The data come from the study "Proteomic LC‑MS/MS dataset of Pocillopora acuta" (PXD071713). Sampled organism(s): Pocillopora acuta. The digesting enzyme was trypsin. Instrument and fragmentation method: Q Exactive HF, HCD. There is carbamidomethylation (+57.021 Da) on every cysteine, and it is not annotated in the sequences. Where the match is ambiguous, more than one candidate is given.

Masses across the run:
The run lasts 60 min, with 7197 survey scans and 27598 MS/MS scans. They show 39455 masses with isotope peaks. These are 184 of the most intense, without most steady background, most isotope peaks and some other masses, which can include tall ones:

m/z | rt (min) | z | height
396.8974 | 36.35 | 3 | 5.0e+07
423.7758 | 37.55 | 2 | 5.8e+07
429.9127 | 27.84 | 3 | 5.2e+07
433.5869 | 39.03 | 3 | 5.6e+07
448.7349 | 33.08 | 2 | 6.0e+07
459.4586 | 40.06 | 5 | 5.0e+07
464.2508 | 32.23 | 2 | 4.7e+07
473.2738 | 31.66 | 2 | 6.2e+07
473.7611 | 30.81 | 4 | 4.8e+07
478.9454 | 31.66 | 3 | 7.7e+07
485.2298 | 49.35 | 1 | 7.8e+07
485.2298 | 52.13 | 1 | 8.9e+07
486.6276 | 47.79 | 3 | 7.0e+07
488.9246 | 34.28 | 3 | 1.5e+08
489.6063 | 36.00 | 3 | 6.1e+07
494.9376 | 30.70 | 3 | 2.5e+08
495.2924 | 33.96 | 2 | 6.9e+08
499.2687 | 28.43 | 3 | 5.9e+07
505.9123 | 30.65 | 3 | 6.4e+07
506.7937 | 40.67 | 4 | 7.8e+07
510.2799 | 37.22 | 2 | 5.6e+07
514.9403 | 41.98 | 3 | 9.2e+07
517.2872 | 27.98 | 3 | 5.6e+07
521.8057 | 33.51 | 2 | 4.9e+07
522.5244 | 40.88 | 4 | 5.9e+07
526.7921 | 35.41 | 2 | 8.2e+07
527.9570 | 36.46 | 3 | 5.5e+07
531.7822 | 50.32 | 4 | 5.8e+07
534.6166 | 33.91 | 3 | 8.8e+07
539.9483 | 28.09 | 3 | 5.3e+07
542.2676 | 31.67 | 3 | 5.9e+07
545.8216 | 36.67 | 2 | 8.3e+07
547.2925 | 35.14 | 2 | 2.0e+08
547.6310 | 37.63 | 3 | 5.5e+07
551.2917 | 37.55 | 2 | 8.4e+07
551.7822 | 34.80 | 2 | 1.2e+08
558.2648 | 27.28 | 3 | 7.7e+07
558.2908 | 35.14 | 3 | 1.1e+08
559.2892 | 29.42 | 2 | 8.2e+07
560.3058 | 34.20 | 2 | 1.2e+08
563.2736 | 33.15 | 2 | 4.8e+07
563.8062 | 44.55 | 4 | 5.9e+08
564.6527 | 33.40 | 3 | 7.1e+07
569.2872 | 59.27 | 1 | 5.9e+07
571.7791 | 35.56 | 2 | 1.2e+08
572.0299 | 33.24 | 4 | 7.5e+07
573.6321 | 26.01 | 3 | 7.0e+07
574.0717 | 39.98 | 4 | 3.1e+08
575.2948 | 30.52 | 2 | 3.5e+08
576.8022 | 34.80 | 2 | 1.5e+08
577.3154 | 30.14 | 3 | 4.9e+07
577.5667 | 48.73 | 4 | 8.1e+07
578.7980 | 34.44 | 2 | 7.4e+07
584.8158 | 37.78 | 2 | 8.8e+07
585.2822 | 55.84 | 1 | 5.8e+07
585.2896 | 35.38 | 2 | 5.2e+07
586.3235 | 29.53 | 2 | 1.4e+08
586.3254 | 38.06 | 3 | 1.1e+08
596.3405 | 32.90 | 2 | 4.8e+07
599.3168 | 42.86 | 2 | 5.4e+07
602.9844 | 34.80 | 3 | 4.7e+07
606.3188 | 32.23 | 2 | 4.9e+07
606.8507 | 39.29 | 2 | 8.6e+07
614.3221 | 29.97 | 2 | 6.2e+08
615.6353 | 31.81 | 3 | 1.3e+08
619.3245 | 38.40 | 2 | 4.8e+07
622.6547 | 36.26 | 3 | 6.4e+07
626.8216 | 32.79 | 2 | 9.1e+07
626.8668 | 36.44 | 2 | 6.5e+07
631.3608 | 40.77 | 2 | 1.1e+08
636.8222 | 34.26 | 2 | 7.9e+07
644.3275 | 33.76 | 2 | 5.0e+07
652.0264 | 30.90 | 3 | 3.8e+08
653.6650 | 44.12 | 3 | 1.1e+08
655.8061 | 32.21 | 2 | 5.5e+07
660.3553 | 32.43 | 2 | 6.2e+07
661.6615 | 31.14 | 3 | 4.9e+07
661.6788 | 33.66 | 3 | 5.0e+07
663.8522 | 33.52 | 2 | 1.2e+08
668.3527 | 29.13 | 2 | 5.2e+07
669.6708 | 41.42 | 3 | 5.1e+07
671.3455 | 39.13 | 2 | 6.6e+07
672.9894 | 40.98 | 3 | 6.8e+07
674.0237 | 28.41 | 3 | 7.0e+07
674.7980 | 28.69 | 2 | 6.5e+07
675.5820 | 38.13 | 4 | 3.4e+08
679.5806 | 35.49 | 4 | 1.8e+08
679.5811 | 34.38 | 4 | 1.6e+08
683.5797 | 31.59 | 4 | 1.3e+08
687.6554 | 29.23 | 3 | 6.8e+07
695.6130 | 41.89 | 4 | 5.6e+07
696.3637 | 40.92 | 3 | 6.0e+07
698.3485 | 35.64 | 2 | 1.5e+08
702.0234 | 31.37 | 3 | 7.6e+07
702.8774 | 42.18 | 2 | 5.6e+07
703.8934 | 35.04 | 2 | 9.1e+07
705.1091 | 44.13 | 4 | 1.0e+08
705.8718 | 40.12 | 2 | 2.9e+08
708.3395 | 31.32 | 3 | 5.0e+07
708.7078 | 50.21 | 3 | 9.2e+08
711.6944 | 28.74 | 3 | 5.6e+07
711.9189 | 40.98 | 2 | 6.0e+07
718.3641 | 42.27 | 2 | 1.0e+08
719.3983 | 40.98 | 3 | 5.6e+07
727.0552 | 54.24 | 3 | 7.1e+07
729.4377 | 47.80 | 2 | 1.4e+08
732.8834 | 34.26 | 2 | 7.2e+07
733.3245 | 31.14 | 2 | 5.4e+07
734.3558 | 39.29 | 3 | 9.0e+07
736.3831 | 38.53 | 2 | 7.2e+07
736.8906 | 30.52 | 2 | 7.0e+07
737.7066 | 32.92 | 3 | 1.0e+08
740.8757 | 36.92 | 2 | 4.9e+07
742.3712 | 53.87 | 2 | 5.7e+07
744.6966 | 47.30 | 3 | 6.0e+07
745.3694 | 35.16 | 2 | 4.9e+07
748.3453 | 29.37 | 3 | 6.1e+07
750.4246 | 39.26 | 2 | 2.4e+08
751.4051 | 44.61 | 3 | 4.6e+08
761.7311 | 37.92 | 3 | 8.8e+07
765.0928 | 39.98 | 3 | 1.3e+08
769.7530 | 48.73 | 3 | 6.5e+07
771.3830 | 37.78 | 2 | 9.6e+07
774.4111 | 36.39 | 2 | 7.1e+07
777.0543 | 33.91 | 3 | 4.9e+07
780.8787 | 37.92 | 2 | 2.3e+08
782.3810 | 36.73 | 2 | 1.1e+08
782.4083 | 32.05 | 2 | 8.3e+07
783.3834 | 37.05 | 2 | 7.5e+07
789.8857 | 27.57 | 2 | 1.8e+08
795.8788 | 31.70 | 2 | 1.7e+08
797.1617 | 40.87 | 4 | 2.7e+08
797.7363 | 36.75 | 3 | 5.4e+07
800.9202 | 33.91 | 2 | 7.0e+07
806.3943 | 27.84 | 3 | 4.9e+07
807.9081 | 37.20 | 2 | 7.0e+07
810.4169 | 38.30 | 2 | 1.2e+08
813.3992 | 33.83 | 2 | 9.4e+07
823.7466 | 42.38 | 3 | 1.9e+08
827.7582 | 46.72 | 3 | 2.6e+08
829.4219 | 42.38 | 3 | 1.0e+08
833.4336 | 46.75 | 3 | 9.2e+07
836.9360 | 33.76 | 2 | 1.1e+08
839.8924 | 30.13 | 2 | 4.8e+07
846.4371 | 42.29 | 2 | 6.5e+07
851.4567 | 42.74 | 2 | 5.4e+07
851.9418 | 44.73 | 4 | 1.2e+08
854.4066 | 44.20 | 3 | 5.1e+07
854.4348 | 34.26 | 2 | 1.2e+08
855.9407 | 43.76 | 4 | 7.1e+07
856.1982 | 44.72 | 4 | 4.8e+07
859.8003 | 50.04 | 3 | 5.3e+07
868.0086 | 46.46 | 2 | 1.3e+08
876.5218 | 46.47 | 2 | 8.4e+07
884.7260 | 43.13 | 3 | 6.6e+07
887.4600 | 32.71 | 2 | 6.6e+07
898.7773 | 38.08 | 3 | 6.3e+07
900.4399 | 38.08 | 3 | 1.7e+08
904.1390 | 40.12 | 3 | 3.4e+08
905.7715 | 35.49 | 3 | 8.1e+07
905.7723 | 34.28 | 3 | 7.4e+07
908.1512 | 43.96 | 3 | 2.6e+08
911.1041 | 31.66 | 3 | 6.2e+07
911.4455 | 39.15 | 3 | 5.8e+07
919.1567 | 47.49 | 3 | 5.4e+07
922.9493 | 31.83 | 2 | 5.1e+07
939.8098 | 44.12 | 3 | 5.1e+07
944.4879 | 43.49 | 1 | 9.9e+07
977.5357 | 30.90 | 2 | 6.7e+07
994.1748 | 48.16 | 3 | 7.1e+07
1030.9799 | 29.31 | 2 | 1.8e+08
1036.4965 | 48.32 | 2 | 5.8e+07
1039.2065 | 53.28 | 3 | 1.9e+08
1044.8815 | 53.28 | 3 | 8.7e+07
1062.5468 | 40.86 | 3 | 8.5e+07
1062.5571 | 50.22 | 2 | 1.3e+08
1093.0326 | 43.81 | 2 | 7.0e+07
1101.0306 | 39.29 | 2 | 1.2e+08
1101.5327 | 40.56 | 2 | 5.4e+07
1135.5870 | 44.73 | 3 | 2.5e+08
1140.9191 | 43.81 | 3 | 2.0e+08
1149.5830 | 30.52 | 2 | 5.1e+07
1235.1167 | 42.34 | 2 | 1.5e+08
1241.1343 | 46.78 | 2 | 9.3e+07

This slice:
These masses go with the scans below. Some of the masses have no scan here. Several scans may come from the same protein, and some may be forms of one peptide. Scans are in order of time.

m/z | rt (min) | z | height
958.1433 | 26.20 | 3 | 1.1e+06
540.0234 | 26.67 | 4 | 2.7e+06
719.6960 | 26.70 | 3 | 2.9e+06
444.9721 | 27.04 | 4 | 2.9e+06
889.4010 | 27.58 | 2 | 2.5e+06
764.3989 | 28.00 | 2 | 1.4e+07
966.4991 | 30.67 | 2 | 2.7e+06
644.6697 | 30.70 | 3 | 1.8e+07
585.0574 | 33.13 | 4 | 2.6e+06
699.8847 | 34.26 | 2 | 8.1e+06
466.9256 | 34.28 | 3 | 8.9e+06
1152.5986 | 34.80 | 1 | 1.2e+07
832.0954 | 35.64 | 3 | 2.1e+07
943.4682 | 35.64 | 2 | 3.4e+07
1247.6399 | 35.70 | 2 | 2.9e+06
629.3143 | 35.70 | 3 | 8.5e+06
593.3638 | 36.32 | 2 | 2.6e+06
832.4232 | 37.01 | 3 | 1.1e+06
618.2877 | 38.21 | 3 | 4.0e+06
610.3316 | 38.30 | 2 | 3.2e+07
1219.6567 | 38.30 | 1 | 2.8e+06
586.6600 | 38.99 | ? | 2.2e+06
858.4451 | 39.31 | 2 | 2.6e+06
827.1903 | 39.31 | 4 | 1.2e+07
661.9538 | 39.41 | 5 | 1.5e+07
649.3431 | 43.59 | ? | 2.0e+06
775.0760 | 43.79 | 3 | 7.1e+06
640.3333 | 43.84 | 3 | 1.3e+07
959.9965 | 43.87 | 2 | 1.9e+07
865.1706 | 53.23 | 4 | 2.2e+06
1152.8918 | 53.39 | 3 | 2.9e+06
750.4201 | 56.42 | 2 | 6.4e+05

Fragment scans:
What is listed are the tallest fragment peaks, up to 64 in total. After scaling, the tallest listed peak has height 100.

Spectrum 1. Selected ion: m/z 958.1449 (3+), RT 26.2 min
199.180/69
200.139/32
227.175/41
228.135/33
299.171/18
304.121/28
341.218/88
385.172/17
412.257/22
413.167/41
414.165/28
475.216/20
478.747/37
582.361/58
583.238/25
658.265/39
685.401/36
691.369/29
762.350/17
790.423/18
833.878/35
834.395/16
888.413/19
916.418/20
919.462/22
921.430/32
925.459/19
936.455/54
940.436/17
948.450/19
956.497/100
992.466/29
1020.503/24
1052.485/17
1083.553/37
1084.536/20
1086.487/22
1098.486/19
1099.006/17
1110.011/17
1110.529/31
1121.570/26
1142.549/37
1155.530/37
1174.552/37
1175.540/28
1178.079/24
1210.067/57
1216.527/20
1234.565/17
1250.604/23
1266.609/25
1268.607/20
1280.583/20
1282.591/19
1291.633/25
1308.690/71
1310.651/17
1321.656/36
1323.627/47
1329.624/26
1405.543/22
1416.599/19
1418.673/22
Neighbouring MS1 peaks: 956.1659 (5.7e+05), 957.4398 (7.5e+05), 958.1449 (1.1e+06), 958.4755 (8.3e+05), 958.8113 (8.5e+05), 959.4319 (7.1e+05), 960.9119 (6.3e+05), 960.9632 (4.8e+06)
Proposed sequence: LINLAEDDM(ox)TKYKAETTEVTTENVK
Confidence: 99%
What each peak is: 199.18 [a2], 227.18 [b2], 299.17 [internal-NLA], 341.22 [b3], 412.26 [internal-INLA], 691.37 [y6], 790.42 [y7], 919.46 [y8], 1020.50 [y9], 1110.01 [y19²⁺], 1121.57 [y10], 1142.55 [y20-CH4SO²⁺], 1174.55 [y20²⁺], 1210.07 [y21²⁺], 1250.60 [y11], 1266.61 [y22²⁺], 1291.63 [y23-CH4SO²⁺], 1321.66 [y12], 1323.63 [y23²⁺]

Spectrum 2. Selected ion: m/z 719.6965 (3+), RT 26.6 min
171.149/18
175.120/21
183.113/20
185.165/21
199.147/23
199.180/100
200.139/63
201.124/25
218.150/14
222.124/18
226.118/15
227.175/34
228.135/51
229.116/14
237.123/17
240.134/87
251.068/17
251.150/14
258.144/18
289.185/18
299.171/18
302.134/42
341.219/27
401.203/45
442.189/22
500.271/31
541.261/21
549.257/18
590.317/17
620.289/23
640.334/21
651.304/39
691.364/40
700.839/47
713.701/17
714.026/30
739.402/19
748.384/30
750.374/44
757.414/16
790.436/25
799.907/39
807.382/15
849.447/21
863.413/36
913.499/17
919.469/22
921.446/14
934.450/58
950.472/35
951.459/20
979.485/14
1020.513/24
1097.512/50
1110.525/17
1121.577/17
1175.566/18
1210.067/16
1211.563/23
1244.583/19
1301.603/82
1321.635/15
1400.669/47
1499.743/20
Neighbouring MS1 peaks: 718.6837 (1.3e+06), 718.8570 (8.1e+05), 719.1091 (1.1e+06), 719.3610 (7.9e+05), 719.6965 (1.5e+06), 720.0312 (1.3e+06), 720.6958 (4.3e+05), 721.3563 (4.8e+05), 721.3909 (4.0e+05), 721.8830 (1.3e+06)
Proposed sequence: EKSDVVVVGFYADKESDAAK
Confidence: 99%
What each peak is: 200.14 [y2-H2O], 201.12 [y2-NH3], 218.15 [y2], 237.12 [y5-H2O²⁺], 240.13 [b2-H2O], 258.14 [b2], 289.19 [y3], 302.13 [y6-NH3²⁺], 401.20 [internal-SDVV], 442.19 [b4-H2O], 541.26 [b5-H2O], 549.26 [y10²⁺], 620.29 [y6], 640.33 [b6-H2O], 651.30 [y12²⁺], 700.84 [y13²⁺], 714.03 [precursor-NH3³⁺], 739.40 [b7-H2O], 748.38 [y7], 750.37 [y14²⁺], 757.41 [b7], 799.91 [y15²⁺], 849.45 [y16²⁺], 863.41 [y8], 913.50 [b9], 934.45 [y9], 950.47 [y18²⁺], 1097.51 [y10], 1244.58 [y11], 1301.60 [y12], 1400.67 [y13], 1499.74 [y14]
Likely interfering peptide: LINLAEDDM(ox)TKYKAETTEVTTENVK/4 at m/z 718.86, with 227.18 [b2], 341.22 [b3], 590.32 [y5], 691.36 [y6], 790.44 [y7], 919.47 [y8], 1121.58 [y10]

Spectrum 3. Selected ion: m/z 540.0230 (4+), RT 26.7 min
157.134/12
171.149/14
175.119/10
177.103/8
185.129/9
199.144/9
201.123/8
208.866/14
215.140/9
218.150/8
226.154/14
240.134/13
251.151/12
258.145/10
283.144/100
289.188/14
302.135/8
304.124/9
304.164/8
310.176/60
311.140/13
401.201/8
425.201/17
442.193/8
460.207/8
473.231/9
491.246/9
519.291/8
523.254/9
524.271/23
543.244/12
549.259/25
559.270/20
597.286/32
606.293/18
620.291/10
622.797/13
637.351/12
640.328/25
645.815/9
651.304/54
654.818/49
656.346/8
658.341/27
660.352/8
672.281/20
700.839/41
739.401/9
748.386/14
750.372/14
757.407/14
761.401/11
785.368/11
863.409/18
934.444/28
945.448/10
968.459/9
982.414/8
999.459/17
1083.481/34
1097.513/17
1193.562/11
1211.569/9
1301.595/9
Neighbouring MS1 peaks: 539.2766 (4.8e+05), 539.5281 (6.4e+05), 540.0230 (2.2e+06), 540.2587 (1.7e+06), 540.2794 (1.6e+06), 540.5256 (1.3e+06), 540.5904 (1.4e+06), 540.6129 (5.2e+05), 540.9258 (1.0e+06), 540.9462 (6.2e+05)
Same neutral mass as scan 2, in a different charge state and at about the same time. Shared peaks include that scan's y8, y9, y10, y10²⁺, y12, y12²⁺, y13²⁺ and y14²⁺.
Proposed sequence: EKSDVVVVGFYADKESDAAK
Confidence: 99%
What each peak is: 171.15 [internal-VV-CO], 199.14 [internal-VV], 201.12 [y2-NH3], 218.15 [y2], 240.13 [b2-H2O], 258.15 [b2], 283.14 [internal-FY-CO], 289.19 [y3], 302.14 [y6-NH3²⁺], 304.16 [internal-VGF], 311.14 [internal-FY], 401.20 [internal-SDVV], 442.19 [b4-H2O], 460.21 [b4], 473.23 [y5-H2O], 491.25 [y5], 549.26 [y10²⁺], 559.27 [b5], 620.29 [y6], 622.80 [y11²⁺], 640.33 [b6-H2O], 651.30 [y12²⁺], 658.34 [b6], 700.84 [y13²⁺], 739.40 [b7-H2O], 748.39 [y7], 750.37 [y14²⁺], 757.41 [b7], 863.41 [y8], 934.44 [y9], 1097.51 [y10], 1301.60 [y12]

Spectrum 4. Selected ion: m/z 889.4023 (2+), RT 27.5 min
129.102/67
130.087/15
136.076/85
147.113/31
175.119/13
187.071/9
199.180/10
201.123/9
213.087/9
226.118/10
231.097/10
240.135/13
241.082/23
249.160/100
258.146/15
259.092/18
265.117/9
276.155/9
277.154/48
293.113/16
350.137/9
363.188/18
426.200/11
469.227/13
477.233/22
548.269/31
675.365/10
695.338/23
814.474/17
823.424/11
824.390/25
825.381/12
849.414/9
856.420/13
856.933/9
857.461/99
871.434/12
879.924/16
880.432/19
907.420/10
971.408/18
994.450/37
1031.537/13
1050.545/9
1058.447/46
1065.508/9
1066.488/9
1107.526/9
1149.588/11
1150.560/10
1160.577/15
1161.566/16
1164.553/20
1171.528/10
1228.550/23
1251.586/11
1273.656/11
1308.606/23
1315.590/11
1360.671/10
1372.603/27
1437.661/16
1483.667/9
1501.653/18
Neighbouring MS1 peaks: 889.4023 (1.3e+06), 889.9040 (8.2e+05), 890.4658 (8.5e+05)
Proposed sequence: LYEGSGLSMEFSNSEK
Confidence: 99%
What each peak is: 129.10 [y1-H2O], 130.09 [y1-NH3], 136.08 [immonium Y], 147.11 [y1], 249.16 [a2], 258.15 [y2-H2O], 276.16 [y2], 277.15 [b2], 350.14 [internal-YEG], 363.19 [y3], 477.23 [y4], 971.41 [y8], 1058.45 [y9], 1171.53 [y10], 1228.55 [y11], 1315.59 [y12], 1372.60 [y13], 1501.65 [y14]
Likely interfering peptide: ETDASLEDQLKEAAEK/2 at m/z 888.93, with 231.10 [b2], 675.37 [y6], 1031.54 [y9], 1160.58 [y10], 1273.66 [y11]

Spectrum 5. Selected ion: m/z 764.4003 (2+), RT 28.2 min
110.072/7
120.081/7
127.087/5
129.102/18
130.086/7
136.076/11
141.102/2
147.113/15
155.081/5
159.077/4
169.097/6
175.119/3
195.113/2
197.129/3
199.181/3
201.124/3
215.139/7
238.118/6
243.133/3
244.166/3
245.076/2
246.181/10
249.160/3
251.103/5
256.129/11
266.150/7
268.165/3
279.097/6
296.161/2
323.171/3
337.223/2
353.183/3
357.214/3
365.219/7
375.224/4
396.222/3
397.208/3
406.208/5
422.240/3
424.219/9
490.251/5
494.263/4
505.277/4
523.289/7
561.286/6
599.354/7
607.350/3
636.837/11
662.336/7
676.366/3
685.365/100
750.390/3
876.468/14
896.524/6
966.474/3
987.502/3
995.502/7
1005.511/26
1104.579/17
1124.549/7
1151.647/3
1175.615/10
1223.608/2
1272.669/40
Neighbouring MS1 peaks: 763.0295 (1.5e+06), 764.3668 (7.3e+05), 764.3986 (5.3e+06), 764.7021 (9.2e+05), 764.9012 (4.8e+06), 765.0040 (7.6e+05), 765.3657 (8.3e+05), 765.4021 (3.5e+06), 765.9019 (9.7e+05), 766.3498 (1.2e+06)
Proposed sequence: TGPPAVELTTADEVK
Confidence: 99%
What each peak is: 127.09 [internal-GP-CO], 129.10 [y1-H2O], 130.09 [y1-NH3], 141.10 [internal-PA-CO], 147.11 [y1], 155.08 [internal-GP], 159.08 [b2], 169.10 [internal-PA], 195.11 [internal-PP], 197.13 [internal-LT-H2O], 215.14 [internal-LT], 238.12 [b3-H2O], 243.13 [internal-EL], 245.08 [internal-DE], 246.18 [y2], 256.13 [b3], 266.15 [internal-PPA], 268.17 [internal-PAV], 323.17 [internal-GPPA], 353.18 [b4], 357.21 [y3-H2O], 365.22 [internal-PPAV], 375.22 [y3], 396.22 [a5], 397.21 [internal-PAVE], 406.21 [b5-H2O], 424.22 [b5], 490.25 [y4], 494.26 [internal-PPAVE], 505.28 [b6-H2O], 523.29 [b6], 561.29 [y5], 607.35 [internal-PPAVEL], 636.84 [y12²⁺], 662.34 [y6], 685.37 [y13²⁺], 876.47 [y8], 987.50 [y9-H2O], 1005.51 [y9], 1104.58 [y10], 1175.62 [y11], 1272.67 [y12]

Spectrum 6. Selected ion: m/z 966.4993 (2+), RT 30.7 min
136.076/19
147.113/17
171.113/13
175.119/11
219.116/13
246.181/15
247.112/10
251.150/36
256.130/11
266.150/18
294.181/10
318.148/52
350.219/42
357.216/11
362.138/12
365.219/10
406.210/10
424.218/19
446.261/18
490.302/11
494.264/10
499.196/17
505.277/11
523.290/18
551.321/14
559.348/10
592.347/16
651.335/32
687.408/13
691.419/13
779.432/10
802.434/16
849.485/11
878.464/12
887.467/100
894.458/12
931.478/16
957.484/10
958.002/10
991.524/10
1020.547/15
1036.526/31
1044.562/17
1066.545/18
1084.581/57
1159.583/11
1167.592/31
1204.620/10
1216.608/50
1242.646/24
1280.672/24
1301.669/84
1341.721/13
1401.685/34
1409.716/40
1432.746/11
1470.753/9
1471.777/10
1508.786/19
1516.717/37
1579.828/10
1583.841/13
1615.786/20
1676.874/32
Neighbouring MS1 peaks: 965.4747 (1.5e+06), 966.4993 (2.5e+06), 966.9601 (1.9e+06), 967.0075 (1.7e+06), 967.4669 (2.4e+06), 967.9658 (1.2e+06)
Compared with scan 5, this peptide measures about 404.20 Da heavier. Recurring here: scan 5's b3, b5, b6 and y1. Shifted by that mass: that scan's y3 to 779.43 (y6 here), y4 to 894.46 (y7 here), y6 to 1066.55 (y9 here), y8 to 1280.67 (y11 here), y9 to 1409.72 (y12 here).
Proposed sequence: TGPPAVELTTADEVKEFK
Confidence: 99%
What each peak is: 147.11 [y1], 256.13 [b3], 266.15 [internal-PPA], 294.18 [y2], 357.22 [internal-EVK], 365.22 [internal-PPAV], 406.21 [b5-H2O], 424.22 [b5], 494.26 [internal-PPAVE], 505.28 [b6-H2O], 523.29 [b6], 551.32 [y4], 779.43 [y6], 878.46 [y16-H2O²⁺], 887.47 [y16²⁺], 894.46 [y7], 1020.55 [b11-H2O], 1066.55 [y9], 1167.59 [y10], 1280.67 [y11], 1409.72 [y12], 1508.79 [y13], 1579.83 [y14], 1676.87 [y15]

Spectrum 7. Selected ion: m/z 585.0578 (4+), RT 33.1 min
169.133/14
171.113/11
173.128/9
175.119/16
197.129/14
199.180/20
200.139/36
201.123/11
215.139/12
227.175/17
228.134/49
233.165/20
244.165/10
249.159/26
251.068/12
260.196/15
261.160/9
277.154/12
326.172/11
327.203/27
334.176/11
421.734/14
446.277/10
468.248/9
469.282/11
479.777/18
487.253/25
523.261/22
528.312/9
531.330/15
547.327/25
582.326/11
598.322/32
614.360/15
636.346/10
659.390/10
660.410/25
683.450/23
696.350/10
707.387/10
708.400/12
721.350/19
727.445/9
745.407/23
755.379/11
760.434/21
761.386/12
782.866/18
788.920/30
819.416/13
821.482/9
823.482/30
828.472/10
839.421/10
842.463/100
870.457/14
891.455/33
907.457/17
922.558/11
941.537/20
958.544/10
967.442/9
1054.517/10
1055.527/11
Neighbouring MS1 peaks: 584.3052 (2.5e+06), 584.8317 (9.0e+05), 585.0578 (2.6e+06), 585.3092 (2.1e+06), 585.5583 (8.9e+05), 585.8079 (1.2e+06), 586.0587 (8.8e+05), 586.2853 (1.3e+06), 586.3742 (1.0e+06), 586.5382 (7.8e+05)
Proposed sequence: SGKPVEYSGGRTESEIITWLK
Confidence: 90%
What each peak is: 260.20 [y2], 446.28 [y3], 469.28 [b5], 547.33 [y4], 598.32 [b6], 660.41 [y5], 745.41 [y13²⁺], 761.39 [b7], 782.87 [b15²⁺], 788.92 [y14²⁺], 839.42 [b16²⁺], 870.46 [y15²⁺]

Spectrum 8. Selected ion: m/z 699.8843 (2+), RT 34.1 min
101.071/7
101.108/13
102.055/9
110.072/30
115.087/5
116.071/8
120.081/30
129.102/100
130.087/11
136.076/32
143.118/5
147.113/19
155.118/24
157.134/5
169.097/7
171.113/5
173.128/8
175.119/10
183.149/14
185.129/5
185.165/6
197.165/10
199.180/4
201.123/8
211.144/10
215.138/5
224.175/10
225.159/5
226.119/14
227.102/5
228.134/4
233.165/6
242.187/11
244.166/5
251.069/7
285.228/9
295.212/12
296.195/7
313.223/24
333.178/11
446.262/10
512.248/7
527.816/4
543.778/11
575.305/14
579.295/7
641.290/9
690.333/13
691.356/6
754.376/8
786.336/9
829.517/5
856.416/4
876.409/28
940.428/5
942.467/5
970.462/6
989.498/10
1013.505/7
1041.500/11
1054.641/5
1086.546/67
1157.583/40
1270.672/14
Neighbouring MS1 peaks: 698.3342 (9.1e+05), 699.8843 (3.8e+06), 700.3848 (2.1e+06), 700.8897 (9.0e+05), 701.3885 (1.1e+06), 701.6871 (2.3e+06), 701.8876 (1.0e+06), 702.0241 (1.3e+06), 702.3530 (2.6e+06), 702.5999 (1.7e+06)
Proposed sequence: KLAPIWDELGEK
Confidence: 99%
What each peak is: 101.11 [a1], 102.06 [immonium E], 129.10 [y1-H2O], 130.09 [y1-NH3], 143.12 [internal-LG-CO], 147.11 [y1], 157.13 [internal-LA-CO], 169.10 [internal-AP], 171.11 [internal-LG], 183.15 [internal-PI-CO], 185.13 [internal-LA], 211.14 [internal-PI], 224.18 [b2-H2O], 225.16 [b2-NH3], 242.19 [b2], 285.23 [a3], 295.21 [b3-H2O], 296.20 [b3-NH3], 313.22 [b3], 333.18 [y3], 446.26 [y4], 512.25 [internal-PIWD], 543.78 [y9²⁺], 575.31 [y5], 579.30 [y10²⁺], 641.29 [internal-PIWDE], 690.33 [y6], 754.38 [internal-PIWDEL], 876.41 [y7], 989.50 [y8], 1086.55 [y9], 1157.58 [y10], 1270.67 [y11]

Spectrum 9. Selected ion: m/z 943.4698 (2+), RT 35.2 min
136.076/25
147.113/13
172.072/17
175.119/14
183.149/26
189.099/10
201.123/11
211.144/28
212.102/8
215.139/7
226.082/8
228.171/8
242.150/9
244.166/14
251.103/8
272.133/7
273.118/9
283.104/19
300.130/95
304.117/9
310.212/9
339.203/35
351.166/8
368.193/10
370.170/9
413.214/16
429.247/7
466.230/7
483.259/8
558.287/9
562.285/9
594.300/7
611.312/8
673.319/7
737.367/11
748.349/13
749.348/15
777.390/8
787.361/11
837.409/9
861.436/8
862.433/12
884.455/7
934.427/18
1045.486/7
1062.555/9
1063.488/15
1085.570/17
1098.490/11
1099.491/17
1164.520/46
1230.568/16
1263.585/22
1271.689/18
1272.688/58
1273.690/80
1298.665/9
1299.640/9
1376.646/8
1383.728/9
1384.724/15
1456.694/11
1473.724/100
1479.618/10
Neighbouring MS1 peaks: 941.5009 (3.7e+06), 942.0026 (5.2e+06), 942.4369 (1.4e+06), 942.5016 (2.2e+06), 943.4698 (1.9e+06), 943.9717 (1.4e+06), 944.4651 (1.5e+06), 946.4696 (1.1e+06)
Proposed sequence: GNQLPLVTEFNDENAPK
Confidence: 99%
What each peak is: 147.11 [y1], 172.07 [b2], 183.15 [internal-LP-CO], 201.12 [internal-VT], 211.14 [internal-LP], 242.15 [internal-QL], 244.17 [y2], 272.13 [a3], 283.10 [b3-NH3], 300.13 [b3], 310.21 [internal-PLV], 339.20 [internal-QLP], 413.21 [b4], 429.25 [y4], 558.29 [y5], 673.32 [y6], 737.37 [y13²⁺], 787.36 [y7], 934.43 [y8], 1164.52 [y10], 1263.59 [y11], 1456.69 [y13-NH3], 1473.72 [y13]

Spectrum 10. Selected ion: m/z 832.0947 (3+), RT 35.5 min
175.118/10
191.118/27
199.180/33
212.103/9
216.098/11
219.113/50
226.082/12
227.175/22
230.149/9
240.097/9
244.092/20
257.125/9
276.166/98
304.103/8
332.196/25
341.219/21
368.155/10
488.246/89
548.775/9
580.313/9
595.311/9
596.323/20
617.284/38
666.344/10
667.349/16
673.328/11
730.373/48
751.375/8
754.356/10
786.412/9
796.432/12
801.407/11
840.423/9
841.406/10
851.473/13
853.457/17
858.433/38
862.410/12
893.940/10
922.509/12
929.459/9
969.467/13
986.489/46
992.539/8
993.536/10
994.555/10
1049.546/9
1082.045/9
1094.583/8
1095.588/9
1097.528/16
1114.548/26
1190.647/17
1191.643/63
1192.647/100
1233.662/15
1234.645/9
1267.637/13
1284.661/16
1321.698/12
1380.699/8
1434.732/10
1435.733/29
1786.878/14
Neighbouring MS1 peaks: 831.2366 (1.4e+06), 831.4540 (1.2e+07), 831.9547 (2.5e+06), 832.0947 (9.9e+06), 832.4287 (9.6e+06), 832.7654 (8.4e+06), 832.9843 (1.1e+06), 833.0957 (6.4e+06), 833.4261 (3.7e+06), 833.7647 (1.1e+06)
Proposed sequence: FAIFTKPNYQGLQQQLEPDTR
Confidence: 99%
What each peak is: 175.12 [y1], 191.12 [a2], 212.10 [internal-PN], 219.11 [b2], 230.15 [internal-TK], 257.13 [internal-QQ], 276.17 [y2], 332.20 [b3], 488.25 [y4], 548.78 [y9-H2O²⁺], 580.31 [b5], 617.28 [y5], 673.33 [internal-PNYQGL], 730.37 [y6], 840.42 [y7-H2O], 841.41 [y7-NH3], 858.43 [y7], 893.94 [y15²⁺], 969.47 [y8-NH3], 986.49 [y8], 1082.05 [y18²⁺], 1097.53 [y9-NH3], 1114.55 [y9], 1267.64 [b11], 1284.66 [y11], 1786.88 [y15]

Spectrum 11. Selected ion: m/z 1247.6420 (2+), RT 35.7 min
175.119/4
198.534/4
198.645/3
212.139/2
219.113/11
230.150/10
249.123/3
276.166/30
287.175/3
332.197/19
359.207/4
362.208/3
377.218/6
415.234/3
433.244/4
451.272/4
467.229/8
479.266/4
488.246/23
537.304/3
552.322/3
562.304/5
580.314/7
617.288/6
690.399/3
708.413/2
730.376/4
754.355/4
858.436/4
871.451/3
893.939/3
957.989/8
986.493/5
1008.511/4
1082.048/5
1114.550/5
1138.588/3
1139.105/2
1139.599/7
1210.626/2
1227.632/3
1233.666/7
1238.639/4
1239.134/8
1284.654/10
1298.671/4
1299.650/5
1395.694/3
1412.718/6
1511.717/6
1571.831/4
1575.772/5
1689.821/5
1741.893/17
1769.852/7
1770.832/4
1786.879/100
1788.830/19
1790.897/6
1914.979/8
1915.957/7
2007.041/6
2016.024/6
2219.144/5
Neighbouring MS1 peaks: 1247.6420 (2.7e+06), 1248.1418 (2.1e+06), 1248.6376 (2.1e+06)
Same neutral mass as scan 10, at another charge and at about the same time. Recurring here: that scan's y6, y7, y8, y9, y11, y15, y15²⁺ and y18²⁺.
Proposed sequence: FAIFTKPNYQGLQQQLEPDTR
Confidence: 99%
What each peak is: 175.12 [y1], 212.14 [internal-TK-H2O], 219.11 [b2], 230.15 [internal-TK], 249.12 [internal-FT], 276.17 [y2], 332.20 [b3], 359.21 [internal-FTK-H2O], 362.21 [internal-IFT], 377.22 [internal-FTK], 433.24 [internal-AIFT], 451.27 [a4], 479.27 [b4], 488.25 [y4], 552.32 [a5], 562.30 [b5-H2O], 580.31 [b5], 617.29 [y5], 690.40 [b6-H2O], 708.41 [b6], 730.38 [y6], 858.44 [y7], 893.94 [y15²⁺], 957.99 [y16²⁺], 986.49 [y8], 1008.51 [y17²⁺], 1082.05 [y18²⁺], 1114.55 [y9], 1138.59 [y19²⁺], 1210.63 [b10], 1227.63 [y10], 1238.64 [precursor-H2O²⁺], 1239.13 [precursor-NH3²⁺], 1284.65 [y11], 1395.69 [y12-NH3], 1412.72 [y12], 1575.77 [y13], 1689.82 [y14], 1769.85 [y15-NH3], 1786.88 [y15], 1914.98 [y16], 2007.04 [b17], 2016.02 [y17]

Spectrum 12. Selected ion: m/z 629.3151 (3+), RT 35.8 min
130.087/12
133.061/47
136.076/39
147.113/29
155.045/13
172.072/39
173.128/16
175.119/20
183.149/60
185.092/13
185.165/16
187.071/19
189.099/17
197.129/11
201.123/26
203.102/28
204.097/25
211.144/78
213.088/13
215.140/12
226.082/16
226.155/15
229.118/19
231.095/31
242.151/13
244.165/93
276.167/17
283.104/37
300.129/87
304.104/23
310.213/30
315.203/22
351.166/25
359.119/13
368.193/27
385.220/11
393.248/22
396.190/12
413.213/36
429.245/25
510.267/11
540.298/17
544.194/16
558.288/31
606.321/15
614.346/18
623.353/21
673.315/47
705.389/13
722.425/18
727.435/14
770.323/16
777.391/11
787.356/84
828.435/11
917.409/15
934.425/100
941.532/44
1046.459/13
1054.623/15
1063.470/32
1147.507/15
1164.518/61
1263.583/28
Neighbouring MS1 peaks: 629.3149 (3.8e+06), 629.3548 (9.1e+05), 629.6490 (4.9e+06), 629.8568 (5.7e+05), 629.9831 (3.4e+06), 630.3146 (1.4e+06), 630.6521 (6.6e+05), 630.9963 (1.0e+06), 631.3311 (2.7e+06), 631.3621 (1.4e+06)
Same neutral mass as scan 9, at another charge. The peaks in common include scan 9's y2, y4, y5, y6, y7, y8, y10 and y11.
Proposed sequence: GNQLPLVTEFNDENAPK
Confidence: 99%
What each peak is: 130.09 [y1-NH3], 147.11 [y1], 155.05 [b2-NH3], 172.07 [b2], 173.13 [internal-VT-CO], 183.15 [internal-LP-CO], 201.12 [internal-VT], 211.14 [internal-LP], 226.16 [y2-H2O], 242.15 [internal-QL], 244.17 [y2], 283.10 [b3-NH3], 300.13 [b3], 310.21 [internal-PLV], 315.20 [y3], 359.12 [internal-NDE], 385.22 [a4], 396.19 [b4-NH3], 413.21 [b4], 429.25 [y4], 510.27 [b5], 558.29 [y5], 606.32 [b6-NH3], 623.35 [b6], 673.32 [y6], 705.39 [b7-NH3], 722.43 [b7], 787.36 [y7], 934.43 [y8], 1063.47 [y9], 1164.52 [y10], 1263.58 [y11]

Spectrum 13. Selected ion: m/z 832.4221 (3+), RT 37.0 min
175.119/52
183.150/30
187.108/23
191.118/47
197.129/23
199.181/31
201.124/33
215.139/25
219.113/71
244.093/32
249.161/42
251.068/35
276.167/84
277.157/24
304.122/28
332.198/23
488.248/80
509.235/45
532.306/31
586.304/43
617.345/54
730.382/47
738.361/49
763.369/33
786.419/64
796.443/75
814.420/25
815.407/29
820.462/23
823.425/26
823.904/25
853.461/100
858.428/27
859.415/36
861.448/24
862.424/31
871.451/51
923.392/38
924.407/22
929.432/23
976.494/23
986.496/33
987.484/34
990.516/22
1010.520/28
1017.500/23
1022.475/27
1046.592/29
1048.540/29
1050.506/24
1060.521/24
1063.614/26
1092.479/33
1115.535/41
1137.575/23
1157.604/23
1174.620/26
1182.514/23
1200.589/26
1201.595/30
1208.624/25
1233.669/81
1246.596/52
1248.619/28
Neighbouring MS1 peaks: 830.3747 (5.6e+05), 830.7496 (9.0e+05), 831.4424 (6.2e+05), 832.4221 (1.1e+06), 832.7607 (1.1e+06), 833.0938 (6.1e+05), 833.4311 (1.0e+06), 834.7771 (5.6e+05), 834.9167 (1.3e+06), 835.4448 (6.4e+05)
Proposed sequence: FAIFTKPNYQGLQQQ(deam)LEPDTR
Confidence: 45%
Other possibilities: FAIFTKPNYQGLQ(deam)QQLEPDTR, probability 35%; FAIFTKPNYQGLQQ(deam)QLEPDTR, probability 15%
Localization is not certain.
What each peak is for the first candidate: 175.12 [y1], 191.12 [a2], 219.11 [b2], 276.17 [y2], 332.20 [b3], 488.25 [y4], 730.38 [y6], 859.42 [y7], 987.48 [y8], 1115.54 [y9]

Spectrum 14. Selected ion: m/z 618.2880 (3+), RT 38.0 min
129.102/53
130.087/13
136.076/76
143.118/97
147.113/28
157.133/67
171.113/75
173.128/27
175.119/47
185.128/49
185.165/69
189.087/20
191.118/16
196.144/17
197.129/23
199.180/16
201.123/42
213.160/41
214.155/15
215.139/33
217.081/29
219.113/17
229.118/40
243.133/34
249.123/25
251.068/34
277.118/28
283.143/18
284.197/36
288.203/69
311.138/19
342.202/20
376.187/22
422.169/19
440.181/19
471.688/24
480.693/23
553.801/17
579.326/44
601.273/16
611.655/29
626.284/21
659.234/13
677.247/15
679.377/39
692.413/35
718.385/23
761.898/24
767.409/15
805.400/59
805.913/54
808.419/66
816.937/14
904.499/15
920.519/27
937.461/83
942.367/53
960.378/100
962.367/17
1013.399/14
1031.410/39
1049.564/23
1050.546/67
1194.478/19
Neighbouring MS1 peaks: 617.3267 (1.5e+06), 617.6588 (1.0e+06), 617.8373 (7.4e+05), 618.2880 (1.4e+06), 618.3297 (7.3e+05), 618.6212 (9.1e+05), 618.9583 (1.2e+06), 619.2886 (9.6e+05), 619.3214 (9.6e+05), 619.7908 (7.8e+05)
Proposed sequence: AVLVEFYAPWCGH(ox)CK
Confidence: 65%
Other possibilities: AVLVEFYAPW(ox)CGHCK, probability 5%
Localization is not certain.
What each peak is for the first candidate: 129.10 [y1-H2O], 130.09 [y1-NH3], 136.08 [immonium Y], 143.12 [a2], 147.11 [y1], 171.11 [b2], 284.20 [b3], 342.20 [internal-LVE], 376.19 [internal-VEF], 422.17 [internal-EFY-H2O], 440.18 [internal-EFY], 480.69 [y7²⁺], 677.25 [y5], 960.38 [y7], 1031.41 [y8], 1194.48 [y9]

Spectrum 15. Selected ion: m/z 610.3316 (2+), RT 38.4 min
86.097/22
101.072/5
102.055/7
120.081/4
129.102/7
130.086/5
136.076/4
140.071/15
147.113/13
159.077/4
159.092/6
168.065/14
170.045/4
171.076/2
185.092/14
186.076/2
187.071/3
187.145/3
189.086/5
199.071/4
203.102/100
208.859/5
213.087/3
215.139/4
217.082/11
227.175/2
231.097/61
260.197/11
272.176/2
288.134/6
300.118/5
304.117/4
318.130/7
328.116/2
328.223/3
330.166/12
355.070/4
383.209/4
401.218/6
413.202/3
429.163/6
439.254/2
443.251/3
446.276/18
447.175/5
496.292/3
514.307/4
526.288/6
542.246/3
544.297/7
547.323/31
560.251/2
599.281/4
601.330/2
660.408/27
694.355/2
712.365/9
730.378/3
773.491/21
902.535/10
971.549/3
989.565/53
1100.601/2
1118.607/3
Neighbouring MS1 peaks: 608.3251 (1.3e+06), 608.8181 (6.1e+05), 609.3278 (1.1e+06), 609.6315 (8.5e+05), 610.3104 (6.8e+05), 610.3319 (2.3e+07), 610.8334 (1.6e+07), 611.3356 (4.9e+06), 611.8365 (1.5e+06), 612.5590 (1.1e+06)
Against scan 7, this peptide measures about 1117.55 Da lighter. Shared peaks include scan 7's y2, y3, y4 and y5.
Proposed sequence: TESEIITWLK
Confidence: 99%
What each peak is: 86.10 [immonium L/I], 102.06 [immonium E], 129.10 [y1-H2O], 130.09 [y1-NH3], 147.11 [y1], 159.09 [immonium W], 187.15 [internal-IT-CO], 189.09 [internal-ES-CO], 199.07 [internal-ES-H2O], 203.10 [a2], 213.09 [b2-H2O], 215.14 [internal-IT], 217.08 [internal-ES], 227.18 [internal-II], 231.10 [b2], 260.20 [y2], 288.13 [internal-TW], 300.12 [b3-H2O], 318.13 [b3], 328.22 [internal-IIT], 330.17 [internal-SEI], 383.21 [internal-ITW-H2O], 401.22 [internal-ITW], 429.16 [b4-H2O], 443.25 [internal-SEII], 446.28 [y3], 447.18 [b4], 542.25 [b5-H2O], 547.32 [y4], 560.25 [b5], 601.33 [precursor-H2O²⁺], 660.41 [y5], 773.49 [y6], 902.54 [y7], 971.55 [y8-H2O], 989.57 [y8], 1100.60 [y9-H2O], 1118.61 [y9]

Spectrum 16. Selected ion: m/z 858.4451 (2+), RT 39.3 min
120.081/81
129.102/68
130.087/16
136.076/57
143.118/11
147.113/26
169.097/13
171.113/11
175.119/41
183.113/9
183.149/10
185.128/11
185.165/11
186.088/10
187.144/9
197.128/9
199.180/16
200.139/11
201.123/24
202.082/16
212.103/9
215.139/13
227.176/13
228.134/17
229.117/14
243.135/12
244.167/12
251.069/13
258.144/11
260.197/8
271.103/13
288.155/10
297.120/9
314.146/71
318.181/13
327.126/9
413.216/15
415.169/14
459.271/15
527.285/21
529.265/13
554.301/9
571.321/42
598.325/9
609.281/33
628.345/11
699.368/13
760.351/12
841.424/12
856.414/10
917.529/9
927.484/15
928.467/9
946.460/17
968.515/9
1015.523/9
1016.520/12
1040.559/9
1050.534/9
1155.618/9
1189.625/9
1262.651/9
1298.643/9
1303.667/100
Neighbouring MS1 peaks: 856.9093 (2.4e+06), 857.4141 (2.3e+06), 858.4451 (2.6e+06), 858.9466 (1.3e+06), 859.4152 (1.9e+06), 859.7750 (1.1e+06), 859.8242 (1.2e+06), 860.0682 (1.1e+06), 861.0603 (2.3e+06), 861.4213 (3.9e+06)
Proposed sequence: GLFVEEIEVTAPDAPK at M+1
Confidence: 85%
What each peak is: 120.08 [immonium F], 129.10 [y1-H2O], 130.09 [y1-NH3], 143.12 [a2], 147.11 [y1], 171.11 [b2], 244.17 [y2], 318.18 [b3], 527.29 [y5], 598.33 [y6], 699.37 [y7], 927.48 [y9], 1016.52 [b9], 1040.56 [y10], 1298.64 [y12]

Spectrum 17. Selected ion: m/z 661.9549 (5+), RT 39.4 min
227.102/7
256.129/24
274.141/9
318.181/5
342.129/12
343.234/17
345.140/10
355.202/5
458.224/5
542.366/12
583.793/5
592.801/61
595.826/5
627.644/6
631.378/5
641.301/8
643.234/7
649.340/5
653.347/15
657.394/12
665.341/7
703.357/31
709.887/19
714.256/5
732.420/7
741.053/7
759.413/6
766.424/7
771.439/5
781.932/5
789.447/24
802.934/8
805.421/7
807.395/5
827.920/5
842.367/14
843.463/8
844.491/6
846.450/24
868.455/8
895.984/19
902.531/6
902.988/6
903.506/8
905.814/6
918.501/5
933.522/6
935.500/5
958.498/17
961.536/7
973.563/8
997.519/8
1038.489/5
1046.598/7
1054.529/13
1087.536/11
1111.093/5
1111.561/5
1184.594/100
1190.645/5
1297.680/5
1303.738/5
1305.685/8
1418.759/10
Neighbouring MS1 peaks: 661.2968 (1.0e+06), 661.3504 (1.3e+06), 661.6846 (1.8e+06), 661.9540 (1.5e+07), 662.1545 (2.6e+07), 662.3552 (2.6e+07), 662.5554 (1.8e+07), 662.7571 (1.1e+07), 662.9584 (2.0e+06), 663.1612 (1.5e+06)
Proposed sequence: AFVSSVLDGSLKPHLLSQEIPEDWDAKPVK
Confidence: 90%
What each peak is: 256.13 [internal-VSS-H2O], 274.14 [internal-VSS], 318.18 [b3], 342.13 [internal-PED], 343.23 [y3], 345.14 [internal-SQE], 458.22 [internal-LSQE], 542.37 [y5], 583.79 [y10-H2O²⁺], 592.80 [y10²⁺], 643.23 [internal-PEDWD], 649.34 [y11²⁺], 657.39 [y6], 843.46 [y7], 905.81 [y24³⁺], 958.50 [y8], 1087.54 [y9], 1184.59 [y10], 1297.68 [y11]

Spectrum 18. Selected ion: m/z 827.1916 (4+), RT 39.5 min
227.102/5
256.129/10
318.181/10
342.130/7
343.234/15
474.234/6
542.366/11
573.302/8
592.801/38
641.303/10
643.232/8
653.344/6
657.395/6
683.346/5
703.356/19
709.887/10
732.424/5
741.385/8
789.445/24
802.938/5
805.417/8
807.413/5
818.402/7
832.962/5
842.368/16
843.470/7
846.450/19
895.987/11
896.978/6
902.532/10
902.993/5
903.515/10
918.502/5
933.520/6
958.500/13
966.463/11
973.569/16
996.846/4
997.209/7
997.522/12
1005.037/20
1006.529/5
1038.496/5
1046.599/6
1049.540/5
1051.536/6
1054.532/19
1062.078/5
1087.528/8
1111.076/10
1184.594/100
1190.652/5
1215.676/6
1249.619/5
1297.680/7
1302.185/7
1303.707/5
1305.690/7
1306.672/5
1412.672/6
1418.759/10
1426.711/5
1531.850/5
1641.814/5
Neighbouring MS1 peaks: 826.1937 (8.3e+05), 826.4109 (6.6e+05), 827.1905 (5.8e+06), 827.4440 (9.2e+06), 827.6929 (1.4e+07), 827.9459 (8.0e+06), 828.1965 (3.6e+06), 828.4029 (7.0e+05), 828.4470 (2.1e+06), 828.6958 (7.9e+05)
Same neutral mass as scan 17, in a different charge state and at about the same time. Shared peaks include that scan's y3, y5, y6, y7, y8, y10, y10²⁺ and y11.
Proposed sequence: AFVSSVLDGSLKPHLLSQEIPEDWDAKPVK
Confidence: 90%
What each peak is: 227.10 [internal-PE], 318.18 [b3], 342.13 [internal-PED], 343.23 [y3], 474.23 [b5-H2O], 542.37 [y5], 573.30 [b6-H2O], 592.80 [y10²⁺], 643.23 [internal-PEDWD], 657.40 [y6], 843.47 [y7], 958.50 [y8], 1005.04 [b19²⁺], 1184.59 [y10], 1297.68 [y11], 1426.71 [y12], 1641.81 [y14]

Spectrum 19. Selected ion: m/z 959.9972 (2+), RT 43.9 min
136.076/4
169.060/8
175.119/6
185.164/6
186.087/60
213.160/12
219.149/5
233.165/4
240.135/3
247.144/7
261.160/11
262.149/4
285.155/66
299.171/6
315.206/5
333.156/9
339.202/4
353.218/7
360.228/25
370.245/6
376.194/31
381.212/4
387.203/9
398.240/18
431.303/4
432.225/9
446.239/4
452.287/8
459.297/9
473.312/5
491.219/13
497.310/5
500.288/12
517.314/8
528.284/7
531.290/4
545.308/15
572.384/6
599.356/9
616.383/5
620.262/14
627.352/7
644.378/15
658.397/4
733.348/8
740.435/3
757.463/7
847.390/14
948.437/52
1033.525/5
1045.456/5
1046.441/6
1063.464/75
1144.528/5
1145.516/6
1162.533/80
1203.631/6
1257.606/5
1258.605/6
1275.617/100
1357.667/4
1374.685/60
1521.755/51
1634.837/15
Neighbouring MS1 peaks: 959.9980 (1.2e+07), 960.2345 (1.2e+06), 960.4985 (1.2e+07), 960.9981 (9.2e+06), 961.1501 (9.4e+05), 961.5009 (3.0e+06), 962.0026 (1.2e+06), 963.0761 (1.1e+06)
Proposed sequence: GQVLFVLVDTNIEDNSR
Confidence: 99%
What each peak is: 169.06 [b2-NH3], 175.12 [y1], 185.16 [internal-VL-CO], 186.09 [b2], 213.16 [internal-VL], 219.15 [internal-FV-CO], 233.17 [internal-LF-CO], 247.14 [internal-FV], 261.16 [internal-LF], 262.15 [y2], 285.16 [b3], 360.23 [internal-VLF], 370.25 [a4], 376.19 [y3], 381.21 [b4-NH3], 398.24 [b4], 459.30 [internal-VLFV], 473.31 [internal-LFVL], 491.22 [y4], 517.31 [a5], 528.28 [b5-NH3], 545.31 [b5], 616.38 [a6], 620.26 [y5], 627.35 [b6-NH3], 644.38 [b6], 733.35 [y6], 740.44 [b7-NH3], 757.46 [b7], 847.39 [y7], 948.44 [y8], 1045.46 [y9-H2O], 1046.44 [y9-NH3], 1063.46 [y9], 1144.53 [y10-H2O], 1145.52 [y10-NH3], 1162.53 [y10], 1257.61 [y11-H2O], 1258.61 [y11-H2O+i], 1275.62 [y11], 1357.67 [y12-NH3], 1374.69 [y12], 1521.76 [y13], 1634.84 [y14]

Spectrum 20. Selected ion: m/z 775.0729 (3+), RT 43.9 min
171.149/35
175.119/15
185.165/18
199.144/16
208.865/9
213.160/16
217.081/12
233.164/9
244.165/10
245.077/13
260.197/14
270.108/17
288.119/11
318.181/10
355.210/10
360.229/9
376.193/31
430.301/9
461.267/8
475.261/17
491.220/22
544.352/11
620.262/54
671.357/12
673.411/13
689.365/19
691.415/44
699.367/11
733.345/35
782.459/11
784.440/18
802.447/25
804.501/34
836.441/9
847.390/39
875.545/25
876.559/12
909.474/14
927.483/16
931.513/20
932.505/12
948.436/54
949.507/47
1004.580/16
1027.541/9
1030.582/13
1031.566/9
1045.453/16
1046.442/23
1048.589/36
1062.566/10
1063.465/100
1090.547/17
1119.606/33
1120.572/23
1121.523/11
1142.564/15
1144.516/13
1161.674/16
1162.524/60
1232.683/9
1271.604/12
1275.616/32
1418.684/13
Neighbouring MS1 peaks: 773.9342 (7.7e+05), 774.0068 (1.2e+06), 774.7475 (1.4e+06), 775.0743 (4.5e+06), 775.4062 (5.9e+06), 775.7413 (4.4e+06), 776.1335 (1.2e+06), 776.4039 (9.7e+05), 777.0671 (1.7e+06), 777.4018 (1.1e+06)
Compared with scan 19, this peptide measures about 404.22 Da heavier. The peaks in common include scan 19's y4, y5, y6, y7, y8, y9, y10 and y11. Shifted by that mass: scan 19's b3 to 689.37 (b6 here), b4 to 802.45 (b7 here), b5 to 949.51 (b8 here), b6 to 1048.59 (b9 here), b7 to 1161.67 (b10 here).
Proposed sequence: EFKGQVLFVLVDTNIEDNSR
Confidence: 99%
What each peak is: 175.12 [y1], 185.17 [internal-VL-CO], 213.16 [internal-VL], 217.08 [internal-DT], 245.08 [internal-ED], 360.23 [internal-VLF], 376.19 [y3], 475.26 [b8²⁺], 491.22 [y4], 620.26 [y5], 671.36 [b6-H2O], 689.37 [b6], 733.35 [y6], 784.44 [b7-H2O], 802.45 [b7], 847.39 [y7], 931.51 [b8-H2O], 948.44 [y8], 949.51 [b8], 1030.58 [b9-H2O], 1031.57 [b9-NH3], 1045.45 [y9-H2O], 1046.44 [y9-NH3], 1048.59 [b9], 1063.47 [y9], 1144.52 [y10-H2O], 1161.67 [b10], 1162.52 [y10], 1275.62 [y11]

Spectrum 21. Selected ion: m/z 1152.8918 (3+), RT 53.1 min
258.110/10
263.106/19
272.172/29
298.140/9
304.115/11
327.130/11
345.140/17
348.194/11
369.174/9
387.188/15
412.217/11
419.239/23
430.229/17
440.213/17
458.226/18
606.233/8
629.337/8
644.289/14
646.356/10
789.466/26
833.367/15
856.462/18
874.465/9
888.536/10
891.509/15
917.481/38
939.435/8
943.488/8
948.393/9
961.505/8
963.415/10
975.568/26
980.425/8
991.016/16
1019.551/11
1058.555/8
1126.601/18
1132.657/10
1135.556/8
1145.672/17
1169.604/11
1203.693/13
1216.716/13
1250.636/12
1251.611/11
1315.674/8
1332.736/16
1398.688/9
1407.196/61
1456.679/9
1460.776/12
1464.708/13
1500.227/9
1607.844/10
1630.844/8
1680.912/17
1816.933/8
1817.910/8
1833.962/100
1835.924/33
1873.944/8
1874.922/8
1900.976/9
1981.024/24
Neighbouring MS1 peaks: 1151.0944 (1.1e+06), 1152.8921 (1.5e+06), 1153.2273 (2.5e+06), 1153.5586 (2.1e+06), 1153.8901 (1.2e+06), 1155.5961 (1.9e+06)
Proposed sequence: AADSLADPSEYENLFPEFQEALQAEQFLKR
Confidence: 99%
What each peak is: 258.11 [b3], 327.13 [b4-H2O], 345.14 [b4], 387.19 [internal-ADSL], 430.23 [a5], 440.21 [b5-H2O], 458.23 [b5], 644.29 [b7], 891.51 [y7], 917.48 [y15²⁺], 991.02 [y16²⁺], 1019.55 [y8], 1132.66 [y9], 1203.69 [y10], 1250.64 [y20²⁺], 1332.74 [y11], 1398.69 [y23-NH3²⁺], 1407.20 [y23²⁺], 1460.78 [y12], 1464.71 [y24²⁺], 1500.23 [y25²⁺], 1607.84 [y13], 1816.93 [y15-NH3], 1833.96 [y15], 1981.02 [y16]

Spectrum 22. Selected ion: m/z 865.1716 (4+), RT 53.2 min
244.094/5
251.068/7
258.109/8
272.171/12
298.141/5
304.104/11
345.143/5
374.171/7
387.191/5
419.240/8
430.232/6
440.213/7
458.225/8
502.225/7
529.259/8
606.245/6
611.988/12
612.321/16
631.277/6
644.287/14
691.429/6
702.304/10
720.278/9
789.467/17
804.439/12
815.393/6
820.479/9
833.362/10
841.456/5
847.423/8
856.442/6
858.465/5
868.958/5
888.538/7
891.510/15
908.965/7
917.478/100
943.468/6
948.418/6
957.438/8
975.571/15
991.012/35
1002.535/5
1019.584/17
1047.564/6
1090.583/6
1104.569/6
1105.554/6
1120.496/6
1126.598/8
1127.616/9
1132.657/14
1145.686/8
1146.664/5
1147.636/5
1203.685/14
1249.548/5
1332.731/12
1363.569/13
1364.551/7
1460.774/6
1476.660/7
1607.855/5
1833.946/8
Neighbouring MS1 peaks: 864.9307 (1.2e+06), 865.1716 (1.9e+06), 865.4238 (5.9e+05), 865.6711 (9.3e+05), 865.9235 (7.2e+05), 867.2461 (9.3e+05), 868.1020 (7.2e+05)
Proposed sequence: AADSLADPSEYENLFPEFQEALQAEQFLKR at M+1
Confidence: 99%
What each peak is: 244.09 [internal-EN], 258.11 [b3], 345.14 [b4], 374.17 [internal-FPE], 387.19 [internal-ADSL], 430.23 [a5], 440.21 [b5-H2O], 458.23 [b5], 529.26 [b6], 606.25 [internal-PSEYE], 611.99 [y15³⁺], 612.32 [y15³⁺+i], 631.28 [internal-PEFQE], 644.29 [b7], 691.43 [y5], 804.44 [y13²⁺], 820.48 [y6], 868.96 [y14²⁺], 891.51 [y7], 908.97 [y15-NH3²⁺], 917.48 [y15²⁺], 991.01 [y16²⁺], 1002.54 [y8-NH3], 1047.56 [y17²⁺], 1104.57 [y18²⁺], 1105.55 [y28³⁺], 1120.50 [b11], 1132.66 [y9], 1203.69 [y10], 1332.73 [y11], 1363.57 [b13], 1460.77 [y12], 1476.66 [b14], 1607.86 [y13], 1833.95 [y15]

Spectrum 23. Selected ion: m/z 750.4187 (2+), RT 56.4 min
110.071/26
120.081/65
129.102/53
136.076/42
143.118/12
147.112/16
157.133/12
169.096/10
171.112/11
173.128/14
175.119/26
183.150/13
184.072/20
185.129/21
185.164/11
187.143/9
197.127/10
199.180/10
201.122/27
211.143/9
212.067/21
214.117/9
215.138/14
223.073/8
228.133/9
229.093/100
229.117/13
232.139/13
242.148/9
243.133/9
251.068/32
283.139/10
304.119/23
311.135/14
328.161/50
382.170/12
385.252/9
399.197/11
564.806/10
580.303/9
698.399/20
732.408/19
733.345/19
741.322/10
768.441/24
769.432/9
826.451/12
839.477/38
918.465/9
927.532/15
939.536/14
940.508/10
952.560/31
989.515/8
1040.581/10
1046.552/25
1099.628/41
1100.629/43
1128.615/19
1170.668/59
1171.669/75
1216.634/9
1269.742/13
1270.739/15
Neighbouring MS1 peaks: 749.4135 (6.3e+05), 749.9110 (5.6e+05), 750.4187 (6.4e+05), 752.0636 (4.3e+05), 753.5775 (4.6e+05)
Proposed sequence: NNVAFLAYFLLGR at M+2
Confidence: 99%
What each peak is: 120.08 [immonium F], 136.08 [immonium Y], 143.12 [internal-VA-CO], 157.13 [internal-LA-CO], 171.11 [internal-VA], 175.12 [y1], 185.13 [internal-LA], 212.07 [b2-NH3], 214.12 [internal-NV], 229.09 [b2], 232.14 [y2], 311.14 [b3-NH3], 328.16 [b3], 382.17 [b4-NH3], 399.20 [b4], 768.44 [y6], 839.48 [y7], 952.56 [y8], 1099.63 [y9], 1100.63 [y9+i], 1170.67 [y10], 1171.67 [y10+i], 1269.74 [y11], 1270.74 [y11+i]

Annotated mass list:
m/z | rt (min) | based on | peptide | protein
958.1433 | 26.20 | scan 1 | LINLAEDDM(ox)TKYKAETTEVTTENVK | Protein disulfide-isomerase (A0AAU9X5N8)
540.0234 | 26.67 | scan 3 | EKSDVVVVGFYADKESDAAK | Protein disulfide-isomerase (A0AAU9X5N8)
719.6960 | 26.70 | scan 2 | EKSDVVVVGFYADKESDAAK | Protein disulfide-isomerase (A0AAU9X5N8)
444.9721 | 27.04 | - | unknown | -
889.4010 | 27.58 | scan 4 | LYEGSGLSMEFSNSEK | Beta/gamma crystallin 'Greek key' domain-containing protein (A0A3M6T6G0)
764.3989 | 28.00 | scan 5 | TGPPAVELTTADEVK | Protein disulfide-isomerase (A0AAU9X5N8)
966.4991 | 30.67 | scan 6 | TGPPAVELTTADEVKEFK | Protein disulfide-isomerase (A0AAU9X5N8)
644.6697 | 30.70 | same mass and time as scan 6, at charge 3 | TGPPAVELTTADEVKEFK | Protein disulfide-isomerase (A0AAU9X5N8)
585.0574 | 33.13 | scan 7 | SGKPVEYSGGRTESEIITWLK | Protein disulfide-isomerase (A0AAU9X5N8)
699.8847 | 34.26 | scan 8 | KLAPIWDELGEK | Protein disulfide-isomerase (A0AAU9X5N8)
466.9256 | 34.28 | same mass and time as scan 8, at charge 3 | KLAPIWDELGEK | Protein disulfide-isomerase (A0AAU9X5N8)
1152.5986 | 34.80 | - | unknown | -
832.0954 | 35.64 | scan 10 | FAIFTKPNYQGLQQQLEPDTR | Beta/gamma crystallin 'Greek key' domain-containing protein (A0A3M6T6G0)
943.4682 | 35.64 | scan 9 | GNQLPLVTEFNDENAPK | Protein disulfide-isomerase (A0AAU9X5N8)
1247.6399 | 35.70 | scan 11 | FAIFTKPNYQGLQQQLEPDTR | Beta/gamma crystallin 'Greek key' domain-containing protein (A0A3M6T6G0)
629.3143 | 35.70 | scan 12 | GNQLPLVTEFNDENAPK | Protein disulfide-isomerase (A0AAU9X5N8)
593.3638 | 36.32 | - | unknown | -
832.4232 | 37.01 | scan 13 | FAIFTKPNYQGLQQQ(deam)LEPDTR (site uncertain) | Beta/gamma crystallin 'Greek key' domain-containing protein (A0A3M6T6G0)
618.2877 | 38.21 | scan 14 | AVLVEFYAPWCGH(ox)CK (uncertain) | Protein disulfide-isomerase (A0AAU9X5N8), if the peptide is right
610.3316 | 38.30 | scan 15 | TESEIITWLK | Protein disulfide-isomerase (A0AAU9X5N8)
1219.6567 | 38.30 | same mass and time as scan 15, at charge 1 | TESEIITWLK | Protein disulfide-isomerase (A0AAU9X5N8)
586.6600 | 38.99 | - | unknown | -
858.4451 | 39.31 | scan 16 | GLFVEEIEVTAPDAPK at M+1 | -
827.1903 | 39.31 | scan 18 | AFVSSVLDGSLKPHLLSQEIPEDWDAKPVK | Protein disulfide-isomerase (A0AAU9X5N8)
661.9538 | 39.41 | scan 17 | AFVSSVLDGSLKPHLLSQEIPEDWDAKPVK | Protein disulfide-isomerase (A0AAU9X5N8)
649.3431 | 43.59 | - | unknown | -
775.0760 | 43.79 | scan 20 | EFKGQVLFVLVDTNIEDNSR | Protein disulfide-isomerase (A0AAU9X5N8)
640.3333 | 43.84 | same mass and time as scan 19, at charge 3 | GQVLFVLVDTNIEDNSR | Protein disulfide-isomerase (A0AAU9X5N8)
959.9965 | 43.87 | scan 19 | GQVLFVLVDTNIEDNSR | Protein disulfide-isomerase (A0AAU9X5N8)
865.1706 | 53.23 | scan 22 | AADSLADPSEYENLFPEFQEALQAEQFLKR at M+1 | Coatomer subunit beta' (A0A3M6T9T2)
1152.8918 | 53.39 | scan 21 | AADSLADPSEYENLFPEFQEALQAEQFLKR | Coatomer subunit beta' (A0A3M6T9T2)
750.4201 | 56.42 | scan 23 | NNVAFLAYFLLGR at M+2 | Coatomer subunit beta' (A0A3M6T9T2)

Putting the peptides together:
- Scans 1, 2, 3, 5, 6, 7, 8, 9, 12, 15, 17, 18, 19 and 20: 11 peptides of Protein disulfide-isomerase (PMEA_00017996, A0AAU9X5N8, Pocillopora meandrina). These scans cover residues 107-127, 130-167, 227-243, 277-296, 313-367 and 399-410 of its 520 residues. Scan 14 may belong here too.
- Scans 4, 10, 11 and 13: 2 peptides of Beta/gamma crystallin 'Greek key' domain-containing protein (pdam_00000972, A0A3M6T6G0, Pocillopora damicornis). These scans cover residues 5-20 and 133-153 of its 173 residues.
- Scans 21, 22 and 23: 2 peptides of Coatomer subunit beta' (pdam_00003082, A0A3M6T9T2, Pocillopora damicornis). These scans cover residues 724-736 and 783-812 of its 962 residues.